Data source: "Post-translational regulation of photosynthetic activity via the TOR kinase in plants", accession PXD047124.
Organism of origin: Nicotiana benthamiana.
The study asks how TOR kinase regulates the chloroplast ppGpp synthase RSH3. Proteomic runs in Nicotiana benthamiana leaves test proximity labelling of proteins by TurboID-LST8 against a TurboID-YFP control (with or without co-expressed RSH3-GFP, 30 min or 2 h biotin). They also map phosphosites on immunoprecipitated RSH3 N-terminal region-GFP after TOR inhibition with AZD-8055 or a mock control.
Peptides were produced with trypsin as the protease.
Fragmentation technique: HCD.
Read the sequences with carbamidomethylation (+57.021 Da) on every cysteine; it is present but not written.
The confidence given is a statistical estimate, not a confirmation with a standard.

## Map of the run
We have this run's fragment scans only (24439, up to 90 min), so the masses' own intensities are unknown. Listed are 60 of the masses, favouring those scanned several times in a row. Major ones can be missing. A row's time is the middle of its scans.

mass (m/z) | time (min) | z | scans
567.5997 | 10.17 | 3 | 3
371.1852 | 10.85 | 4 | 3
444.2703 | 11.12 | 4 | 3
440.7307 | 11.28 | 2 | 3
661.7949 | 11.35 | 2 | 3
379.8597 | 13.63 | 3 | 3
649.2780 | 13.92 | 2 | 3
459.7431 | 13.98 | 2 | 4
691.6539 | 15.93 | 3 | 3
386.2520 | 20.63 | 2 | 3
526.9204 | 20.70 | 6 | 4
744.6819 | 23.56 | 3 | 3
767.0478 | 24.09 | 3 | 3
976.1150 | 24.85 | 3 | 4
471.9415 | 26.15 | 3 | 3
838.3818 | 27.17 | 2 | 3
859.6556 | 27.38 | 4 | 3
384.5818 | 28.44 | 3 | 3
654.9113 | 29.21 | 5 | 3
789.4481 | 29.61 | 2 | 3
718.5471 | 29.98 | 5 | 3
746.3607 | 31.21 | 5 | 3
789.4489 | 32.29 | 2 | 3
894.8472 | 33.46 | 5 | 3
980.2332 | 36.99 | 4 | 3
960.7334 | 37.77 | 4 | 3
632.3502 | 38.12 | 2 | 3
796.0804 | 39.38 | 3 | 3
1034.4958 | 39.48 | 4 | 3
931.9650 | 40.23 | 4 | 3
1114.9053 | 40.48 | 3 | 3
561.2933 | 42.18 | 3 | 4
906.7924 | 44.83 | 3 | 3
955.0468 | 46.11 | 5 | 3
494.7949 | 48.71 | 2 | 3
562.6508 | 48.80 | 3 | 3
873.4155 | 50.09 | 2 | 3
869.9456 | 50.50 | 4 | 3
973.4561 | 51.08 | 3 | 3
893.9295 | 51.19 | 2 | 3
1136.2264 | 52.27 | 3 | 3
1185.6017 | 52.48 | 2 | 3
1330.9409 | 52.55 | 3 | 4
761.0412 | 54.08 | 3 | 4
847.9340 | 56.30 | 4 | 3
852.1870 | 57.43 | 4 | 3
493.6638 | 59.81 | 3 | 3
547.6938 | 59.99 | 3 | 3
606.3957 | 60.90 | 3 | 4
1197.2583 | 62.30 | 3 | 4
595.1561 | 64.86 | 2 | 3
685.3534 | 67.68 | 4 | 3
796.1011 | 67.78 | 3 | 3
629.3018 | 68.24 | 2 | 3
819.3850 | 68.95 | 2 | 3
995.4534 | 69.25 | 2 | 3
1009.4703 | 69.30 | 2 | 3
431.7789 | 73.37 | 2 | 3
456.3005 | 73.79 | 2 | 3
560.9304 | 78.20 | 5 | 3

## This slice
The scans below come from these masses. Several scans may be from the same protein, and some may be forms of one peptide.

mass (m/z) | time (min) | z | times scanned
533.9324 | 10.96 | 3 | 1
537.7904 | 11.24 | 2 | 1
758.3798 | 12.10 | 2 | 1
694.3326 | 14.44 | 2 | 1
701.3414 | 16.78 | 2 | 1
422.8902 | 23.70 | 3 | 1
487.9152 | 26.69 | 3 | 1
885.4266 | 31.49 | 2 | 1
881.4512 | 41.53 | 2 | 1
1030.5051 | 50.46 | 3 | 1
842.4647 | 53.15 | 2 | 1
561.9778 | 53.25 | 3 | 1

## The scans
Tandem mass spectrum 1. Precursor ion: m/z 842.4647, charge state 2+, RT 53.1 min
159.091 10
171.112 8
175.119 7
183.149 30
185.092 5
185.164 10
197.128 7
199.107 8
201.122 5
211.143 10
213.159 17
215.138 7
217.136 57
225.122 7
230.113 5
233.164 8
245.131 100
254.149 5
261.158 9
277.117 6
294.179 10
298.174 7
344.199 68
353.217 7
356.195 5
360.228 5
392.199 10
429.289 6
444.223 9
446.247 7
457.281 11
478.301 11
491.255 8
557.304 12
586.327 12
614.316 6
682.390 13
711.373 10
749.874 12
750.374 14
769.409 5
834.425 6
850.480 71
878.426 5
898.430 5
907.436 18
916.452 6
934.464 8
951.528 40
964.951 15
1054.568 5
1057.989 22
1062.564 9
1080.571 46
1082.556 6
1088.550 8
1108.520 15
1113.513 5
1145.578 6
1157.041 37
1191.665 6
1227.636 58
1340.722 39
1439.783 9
Top hit: MLVLFETPAGFALFK
ID confidence: 99%
Also possible: n/a
From: Probable nucleolar protein 5-2 (LOC104220418, A0A1U7VTB3, Nicotiana sylvestris)
Fragment matches: y2 294.179, y4 478.301, y6 682.390, y8 850.480, y9 951.528, y10 1080.571, y11 1227.636, y12 1340.722, y13 1439.783, b2 245.131, b3 344.199, b4 457.281, y10-H2O 1062.564, a2 217.136, a4 429.289, internal-TP-CO 171.112, internal-LV-CO 185.164, internal-TP 199.107, internal-LV 213.159, internal-LF-CO 233.164, internal-LF 261.158, internal-FE 277.117, internal-VLF 360.228, internal-PAGFA 444.223, internal-PAGFAL 557.304

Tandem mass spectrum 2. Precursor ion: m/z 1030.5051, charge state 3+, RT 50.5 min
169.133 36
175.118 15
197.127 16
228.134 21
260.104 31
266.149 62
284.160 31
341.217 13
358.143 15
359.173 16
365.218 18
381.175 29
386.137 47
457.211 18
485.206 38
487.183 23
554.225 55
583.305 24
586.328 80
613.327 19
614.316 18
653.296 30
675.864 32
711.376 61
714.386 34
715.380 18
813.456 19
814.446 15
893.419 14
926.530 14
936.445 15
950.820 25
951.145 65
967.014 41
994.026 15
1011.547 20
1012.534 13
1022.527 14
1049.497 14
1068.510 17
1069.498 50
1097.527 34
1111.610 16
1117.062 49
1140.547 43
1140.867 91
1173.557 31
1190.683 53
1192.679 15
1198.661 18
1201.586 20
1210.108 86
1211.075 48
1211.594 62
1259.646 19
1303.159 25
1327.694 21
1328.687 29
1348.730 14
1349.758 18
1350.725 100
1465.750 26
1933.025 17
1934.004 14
Top hit: (ac)-MDPVSVWGNEPLSAVDPEIHDLIEKEK
ID confidence: 90%
Also possible: n/a
From: Serine hydroxymethyltransferase (LOC107800464, A0A1S4ARC4, Nicotiana tabacum)
Fragment matches: y8 1011.547, y11 1350.725, y11++ 675.864, y12 1465.750, y17 1933.025, y17++ 967.014, y20++ 1117.062, y21++ 1210.108, y22++ 1259.646, y23++ 1303.159, b3 386.137, b4 485.206, y18-H2O++ 1022.527, y21-NH3++ 1201.586, b5-H2O 554.225, b6-H2O 653.296, a3 358.143, a4 457.211, internal-PVS-H2O 266.149, internal-PVS 284.160, internal-PLSAVD 583.305

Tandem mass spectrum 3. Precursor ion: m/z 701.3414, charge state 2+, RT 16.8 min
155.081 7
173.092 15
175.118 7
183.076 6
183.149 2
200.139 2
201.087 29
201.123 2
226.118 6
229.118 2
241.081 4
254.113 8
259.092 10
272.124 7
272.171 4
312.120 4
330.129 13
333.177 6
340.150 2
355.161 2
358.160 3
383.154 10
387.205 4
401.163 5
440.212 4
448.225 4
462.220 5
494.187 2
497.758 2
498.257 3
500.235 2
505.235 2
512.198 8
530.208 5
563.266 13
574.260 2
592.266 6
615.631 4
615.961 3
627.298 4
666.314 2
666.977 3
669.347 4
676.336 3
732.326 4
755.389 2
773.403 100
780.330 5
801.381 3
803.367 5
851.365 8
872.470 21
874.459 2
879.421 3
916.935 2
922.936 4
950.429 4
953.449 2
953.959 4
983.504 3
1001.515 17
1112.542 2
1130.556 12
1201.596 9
Top hit: unknown

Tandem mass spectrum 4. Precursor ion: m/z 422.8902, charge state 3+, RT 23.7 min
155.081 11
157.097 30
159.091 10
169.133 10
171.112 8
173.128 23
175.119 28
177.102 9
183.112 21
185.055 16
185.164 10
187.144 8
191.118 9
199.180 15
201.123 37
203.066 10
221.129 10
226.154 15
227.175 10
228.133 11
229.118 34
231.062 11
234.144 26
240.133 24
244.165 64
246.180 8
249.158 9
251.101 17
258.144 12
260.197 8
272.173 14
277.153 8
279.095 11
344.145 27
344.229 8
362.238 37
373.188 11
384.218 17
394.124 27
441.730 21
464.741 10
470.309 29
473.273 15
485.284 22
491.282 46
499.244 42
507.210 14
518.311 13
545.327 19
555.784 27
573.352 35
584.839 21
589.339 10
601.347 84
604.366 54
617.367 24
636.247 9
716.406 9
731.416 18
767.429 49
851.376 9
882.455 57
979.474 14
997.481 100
Top hit: GVIDDYLEKSK
ID confidence: 99%
Also possible: n/a
From: Photosystem I reaction center subunit N, chloroplastic (LOC104222818, A0A1U7W5F6, Nicotiana sylvestris)
Fragment matches: y2 234.144, y3 362.238, y4 491.282, y5 604.366, y6 767.429, y6++ 384.218, y7 882.455, y7++ 441.730, y8 997.481, y8++ 499.244, y9++ 555.784, b2 157.097, y3-H2O 344.229, y4-H2O 473.273, y8-H2O 979.474, internal-IDD 344.145, internal-DDY 394.124, internal-IDDY 507.210

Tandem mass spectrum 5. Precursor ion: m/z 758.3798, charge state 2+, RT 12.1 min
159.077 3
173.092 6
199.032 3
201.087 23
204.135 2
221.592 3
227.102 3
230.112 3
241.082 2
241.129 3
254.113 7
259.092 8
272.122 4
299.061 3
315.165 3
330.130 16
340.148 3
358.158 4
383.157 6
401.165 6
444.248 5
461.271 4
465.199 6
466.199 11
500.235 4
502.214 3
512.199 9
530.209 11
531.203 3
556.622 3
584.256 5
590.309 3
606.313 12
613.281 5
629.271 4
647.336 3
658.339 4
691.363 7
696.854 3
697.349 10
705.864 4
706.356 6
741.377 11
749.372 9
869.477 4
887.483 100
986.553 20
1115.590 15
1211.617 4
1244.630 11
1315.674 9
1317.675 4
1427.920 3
Top hit: EAAEEVPVTEGEKK
ID confidence: 99%
Also possible: n/a
From: a variant or close relative of Probable nucleolar protein 5-2 (LOC104220418, A0A1U7VTB3, Nicotiana sylvestris)
Fragment matches: y4 461.271, y5 590.309, y6 691.363, y8 887.483, y8++ 444.248, y9 986.553, y10 1115.590, y11 1244.630, y12 1315.674, y12++ 658.339, b2 201.087, b3 272.122, b4 401.165, b5 530.209, b6 629.271, y8-H2O 869.477, b3-H2O 254.113, b4-H2O 383.157, b5-H2O 512.199, a2 173.092, a5 502.214, parent-H2O++ 749.372, internal-EE-H2O 241.082, internal-EE 259.092, internal-GEK 315.165, internal-AEE 330.130, internal-EEV-H2O 340.148, internal-EEV 358.158, internal-PVTEGE 613.281

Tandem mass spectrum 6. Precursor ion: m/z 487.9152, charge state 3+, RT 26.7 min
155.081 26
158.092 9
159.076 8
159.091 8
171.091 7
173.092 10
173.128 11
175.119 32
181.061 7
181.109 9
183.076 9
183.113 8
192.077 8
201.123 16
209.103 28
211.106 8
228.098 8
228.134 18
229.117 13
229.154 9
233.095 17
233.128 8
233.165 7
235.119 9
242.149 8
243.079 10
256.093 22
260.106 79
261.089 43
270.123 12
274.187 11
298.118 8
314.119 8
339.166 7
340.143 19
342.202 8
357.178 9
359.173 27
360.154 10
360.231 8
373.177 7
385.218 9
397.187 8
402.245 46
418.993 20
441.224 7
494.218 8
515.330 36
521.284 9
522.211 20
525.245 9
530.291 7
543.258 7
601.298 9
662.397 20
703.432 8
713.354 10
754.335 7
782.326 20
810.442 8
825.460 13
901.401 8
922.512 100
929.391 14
Top hit: EAMAHPYFLQVR
ID confidence: 99%
Also possible: n/a
From: Casein kinase II subunit alpha (LOC104221609, A0A1U7W1B7, Nicotiana sylvestris)
Fragment matches: y1 175.119, y2 274.187, y3 402.245, y4 515.330, y5 662.397, y6 825.460, y7 922.512, y8++ 530.291, y1-NH3 158.092, y3-NH3 385.218, b2-H2O 183.076, b3-H2O 314.119, b5-H2O 522.211, b7-H2O 782.326, b8-H2O 929.391, a2 173.092, internal-MAH 340.143

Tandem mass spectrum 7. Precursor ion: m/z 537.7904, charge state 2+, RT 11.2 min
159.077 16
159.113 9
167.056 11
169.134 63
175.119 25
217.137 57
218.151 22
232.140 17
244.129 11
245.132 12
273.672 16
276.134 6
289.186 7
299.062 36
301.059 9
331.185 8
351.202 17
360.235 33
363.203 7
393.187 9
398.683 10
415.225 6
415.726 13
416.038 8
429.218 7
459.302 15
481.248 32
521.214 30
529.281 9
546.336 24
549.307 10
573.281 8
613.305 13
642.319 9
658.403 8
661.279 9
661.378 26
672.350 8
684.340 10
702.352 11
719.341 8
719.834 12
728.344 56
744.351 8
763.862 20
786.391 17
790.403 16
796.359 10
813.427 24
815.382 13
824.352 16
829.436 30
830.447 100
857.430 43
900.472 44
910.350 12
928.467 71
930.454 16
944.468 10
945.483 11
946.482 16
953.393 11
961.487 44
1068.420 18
Top hit: LMGDRVNAAK
ID confidence: 99%
Also possible: n/a
From: Probable nucleolar protein 5-2 (LOC104220418, A0A1U7VTB3, Nicotiana sylvestris)
Fragment matches: y2 218.151, y3 289.186, y6 658.403, y8 830.447, y8++ 415.726, y9 961.487, y9++ 481.248, b2 245.132, b5 573.281, b6 672.350, b7 786.391, b8 857.430, b8++ 429.218, b9 928.467, y8-NH3 813.427, y9-NH3 944.468, a2 217.137, a8 829.436, a9 900.472, parent-NH3++ 529.281

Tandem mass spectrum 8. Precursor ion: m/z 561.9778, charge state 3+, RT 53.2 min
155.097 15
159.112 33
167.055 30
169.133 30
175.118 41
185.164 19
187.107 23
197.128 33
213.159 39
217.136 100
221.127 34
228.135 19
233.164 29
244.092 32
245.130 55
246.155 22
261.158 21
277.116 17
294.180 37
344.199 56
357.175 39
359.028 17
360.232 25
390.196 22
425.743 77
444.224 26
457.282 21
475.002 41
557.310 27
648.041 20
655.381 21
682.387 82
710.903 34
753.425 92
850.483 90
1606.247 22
Same neutral mass as scan 1, in a different charge state and at about the same time. Recurring here: scan 1's b2, b3, b4, y2, y6 and y8.
Top hit: MLVLFETPAGFALFK
ID confidence: 99%
Also possible: n/a
From: Probable nucleolar protein 5-2 (LOC104220418, A0A1U7VTB3, Nicotiana sylvestris)
Fragment matches: y2 294.180, y6 682.387, y7 753.425, y8 850.483, y8++ 425.743, b2 245.130, b3 344.199, b4 457.282, a2 217.136, internal-LV-CO 185.164, internal-LV 213.159, internal-LF-CO 233.164, internal-LF 261.158, internal-FE 277.116, internal-PAGFA 444.224

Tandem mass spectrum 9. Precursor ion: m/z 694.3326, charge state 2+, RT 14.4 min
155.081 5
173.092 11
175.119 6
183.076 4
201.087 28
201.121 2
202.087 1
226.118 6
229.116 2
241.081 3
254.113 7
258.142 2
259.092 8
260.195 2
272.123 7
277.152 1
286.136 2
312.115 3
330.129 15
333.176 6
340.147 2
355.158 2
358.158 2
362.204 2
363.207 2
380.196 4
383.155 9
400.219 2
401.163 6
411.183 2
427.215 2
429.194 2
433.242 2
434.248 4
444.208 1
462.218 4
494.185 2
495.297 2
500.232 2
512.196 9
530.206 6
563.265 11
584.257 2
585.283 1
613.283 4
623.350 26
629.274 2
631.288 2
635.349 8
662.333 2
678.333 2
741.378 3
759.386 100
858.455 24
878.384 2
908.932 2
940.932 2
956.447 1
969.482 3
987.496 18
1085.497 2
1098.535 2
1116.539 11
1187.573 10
Relative to scan 5, this peptide measures about 128.09 Da lighter. Shared peaks include that scan's b2, b3, b4, b5 and b6. Moved by the same mass, divided by the ion's charge: scan 5's y4 to 333.176 (y3 here), y5 to 462.218 (y4 here), y6 to 563.265 (y5 here), y8 to 759.386 (y7 here), y8++ to 380.196 (y7++ here).
Top hit: EAAEEVPVTEGEK
ID confidence: 99%
Also possible: n/a
From: a variant or close relative of Probable nucleolar protein 5-2 (LOC104220418, A0A1U7VTB3, Nicotiana sylvestris)
Fragment matches: y3 333.176, y4 462.218, y5 563.265, y6 662.333, y7 759.386, y7++ 380.196, y8 858.455, y9 987.496, y10 1116.539, y11 1187.573, b2 201.087, b3 272.123, b4 401.163, b5 530.206, b6 629.274, y2-H2O 258.142, y4-H2O 444.208, y7-H2O 741.378, y9-H2O 969.482, y10-H2O 1098.535, y11-H2O++ 585.283, b2-H2O 183.076, b3-H2O 254.113, b4-H2O 383.155, b5-H2O 512.196, a2 173.092, internal-VT 201.121, internal-EV 229.116, internal-EE-H2O 241.081, internal-EE 259.092, internal-AEE-H2O 312.115, internal-AEE 330.129, internal-EEV-H2O 340.147, internal-EEV 358.158, internal-PVTE 427.215, internal-AEEV 429.194, internal-PVTEGE 613.283

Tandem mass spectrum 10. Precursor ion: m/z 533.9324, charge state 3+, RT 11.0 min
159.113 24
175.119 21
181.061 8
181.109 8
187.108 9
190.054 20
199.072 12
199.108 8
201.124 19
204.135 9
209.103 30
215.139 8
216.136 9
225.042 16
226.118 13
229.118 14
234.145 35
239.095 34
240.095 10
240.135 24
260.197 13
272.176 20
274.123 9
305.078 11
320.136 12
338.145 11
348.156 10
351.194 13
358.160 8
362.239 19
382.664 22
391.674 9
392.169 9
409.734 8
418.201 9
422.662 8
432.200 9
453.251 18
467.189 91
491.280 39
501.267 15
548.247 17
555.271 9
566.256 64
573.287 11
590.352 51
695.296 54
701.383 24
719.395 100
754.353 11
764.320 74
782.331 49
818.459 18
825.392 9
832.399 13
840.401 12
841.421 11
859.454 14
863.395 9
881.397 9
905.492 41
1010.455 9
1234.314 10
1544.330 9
Top hit: HAEEVESVEVEKSK
ID confidence: 99%
Also possible: n/a
From: Probable nucleolar protein 5-2 (LOC104220418, A0A1U7VTB3, Nicotiana sylvestris)
Fragment matches: y2 234.145, y3 362.239, y4 491.280, y5 590.352, y6 719.395, y7 818.459, y7++ 409.734, y8 905.492, y8++ 453.251, b2 209.103, b3 338.145, b4 467.189, b5 566.256, b6 695.296, b6++ 348.156, b7 782.331, b7++ 391.674, b8 881.397, b9 1010.455, y2-H2O 216.136, y6-H2O 701.383, y6-H2O++ 351.194, b3-H2O 320.136, b5-H2O 548.247, b7-H2O 764.320, b7-H2O++ 382.664, b8-H2O 863.395, b8-H2O++ 432.200, a2 181.109, internal-SV-CO 159.113, internal-SV 187.108, internal-EV-CO 201.124, internal-EV 229.118, internal-EEV 358.160

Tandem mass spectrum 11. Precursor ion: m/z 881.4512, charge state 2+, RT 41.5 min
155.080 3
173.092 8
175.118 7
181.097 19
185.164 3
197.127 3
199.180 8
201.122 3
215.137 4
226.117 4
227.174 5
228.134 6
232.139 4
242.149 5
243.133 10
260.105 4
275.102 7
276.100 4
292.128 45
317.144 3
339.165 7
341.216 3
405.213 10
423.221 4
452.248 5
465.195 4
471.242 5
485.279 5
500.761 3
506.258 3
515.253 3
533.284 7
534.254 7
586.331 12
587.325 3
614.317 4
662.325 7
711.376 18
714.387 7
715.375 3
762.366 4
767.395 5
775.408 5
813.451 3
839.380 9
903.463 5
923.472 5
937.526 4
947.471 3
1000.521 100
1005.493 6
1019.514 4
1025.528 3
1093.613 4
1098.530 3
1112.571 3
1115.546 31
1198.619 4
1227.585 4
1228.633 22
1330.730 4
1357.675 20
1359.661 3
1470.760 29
Top hit: YQLELDPQLEAMVGR
ID confidence: 90%
Also possible: n/a
From: Casein kinase II subunit alpha (LOC104221609, A0A1U7W1B7, Nicotiana sylvestris)
Fragment matches: y1 175.118, y2 232.139, y5 533.284, y6 662.325, y7 775.408, y8 903.463, y9 1000.521, y9++ 500.761, y10 1115.546, y11 1228.633, y12 1357.675, y13 1470.760, b2 292.128, b3 405.213, b4 534.254, b6 762.366, y10-NH3 1098.530, b2-NH3 275.102, a4 506.258, internal-LE-CO 215.137, internal-PQ 226.117, internal-QL 242.149, internal-LE 243.133, internal-LELD 471.242

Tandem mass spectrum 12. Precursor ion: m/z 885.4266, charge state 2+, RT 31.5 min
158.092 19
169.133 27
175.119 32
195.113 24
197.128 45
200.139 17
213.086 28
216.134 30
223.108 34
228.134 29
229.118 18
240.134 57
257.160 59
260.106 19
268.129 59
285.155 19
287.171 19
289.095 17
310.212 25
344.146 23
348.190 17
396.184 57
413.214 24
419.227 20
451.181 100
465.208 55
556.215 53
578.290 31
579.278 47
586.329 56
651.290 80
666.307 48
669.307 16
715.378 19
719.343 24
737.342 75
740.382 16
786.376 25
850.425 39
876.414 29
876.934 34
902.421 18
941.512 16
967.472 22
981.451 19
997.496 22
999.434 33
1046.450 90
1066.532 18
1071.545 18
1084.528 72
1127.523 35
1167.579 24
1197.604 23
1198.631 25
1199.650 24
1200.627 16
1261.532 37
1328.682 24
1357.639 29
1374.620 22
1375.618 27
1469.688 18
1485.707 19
Top hit: VEDLWKEFSSTDSAR
ID confidence: 90%
Also possible: n/a
From: Probable nucleolar protein 5-2 (LOC104220418, A0A1U7VTB3, Nicotiana sylvestris)
Fragment matches: y1 175.119, y9 999.434, y10 1127.523, b2 229.118, b3 344.146, b12++ 719.343, y1-NH3 158.092, parent-H2O++ 876.414

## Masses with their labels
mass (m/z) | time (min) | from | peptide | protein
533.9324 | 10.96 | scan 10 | HAEEVESVEVEKSK | Probable nucleolar protein 5-2 (A0A1U7VTB3)
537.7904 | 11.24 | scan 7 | LMGDRVNAAK | Probable nucleolar protein 5-2 (A0A1U7VTB3)
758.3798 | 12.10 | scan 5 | EAAEEVPVTEGEKK | a variant or close relative of Probable nucleolar protein 5-2 (A0A1U7VTB3)
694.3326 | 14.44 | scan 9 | EAAEEVPVTEGEK | a variant or close relative of Probable nucleolar protein 5-2 (A0A1U7VTB3)
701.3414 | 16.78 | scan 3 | unlabelled | -
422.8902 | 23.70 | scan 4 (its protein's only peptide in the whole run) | GVIDDYLEKSK | Photosystem I reaction center subunit N, chloroplastic (A0A1U7W5F6) (rests on one peptide)
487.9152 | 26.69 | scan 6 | EAMAHPYFLQVR | Casein kinase II subunit alpha (A0A1U7W1B7)
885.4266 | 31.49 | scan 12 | VEDLWKEFSSTDSAR | Probable nucleolar protein 5-2 (A0A1U7VTB3)
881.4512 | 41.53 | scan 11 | YQLELDPQLEAMVGR | Casein kinase II subunit alpha (A0A1U7W1B7)
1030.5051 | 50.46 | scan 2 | (ac)-MDPVSVWGNEPLSAVDPEIHDLIEKEK | Serine hydroxymethyltransferase (A0A1S4ARC4)
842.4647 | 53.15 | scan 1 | MLVLFETPAGFALFK | Probable nucleolar protein 5-2 (A0A1U7VTB3)
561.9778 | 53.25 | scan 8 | MLVLFETPAGFALFK | Probable nucleolar protein 5-2 (A0A1U7VTB3)

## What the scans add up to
- Scans 1, 5, 7, 8, 9, 10 and 12: 6 peptides of Probable nucleolar protein 5-2 (LOC104220418, A0A1U7VTB3, Nicotiana sylvestris) or of its close relatives.
- Scans 6 and 11: 2 peptides of Casein kinase II subunit alpha (LOC104221609, A0A1U7W1B7, Nicotiana sylvestris). These scans cover residues 256-270 and 312-323 of its 333 residues.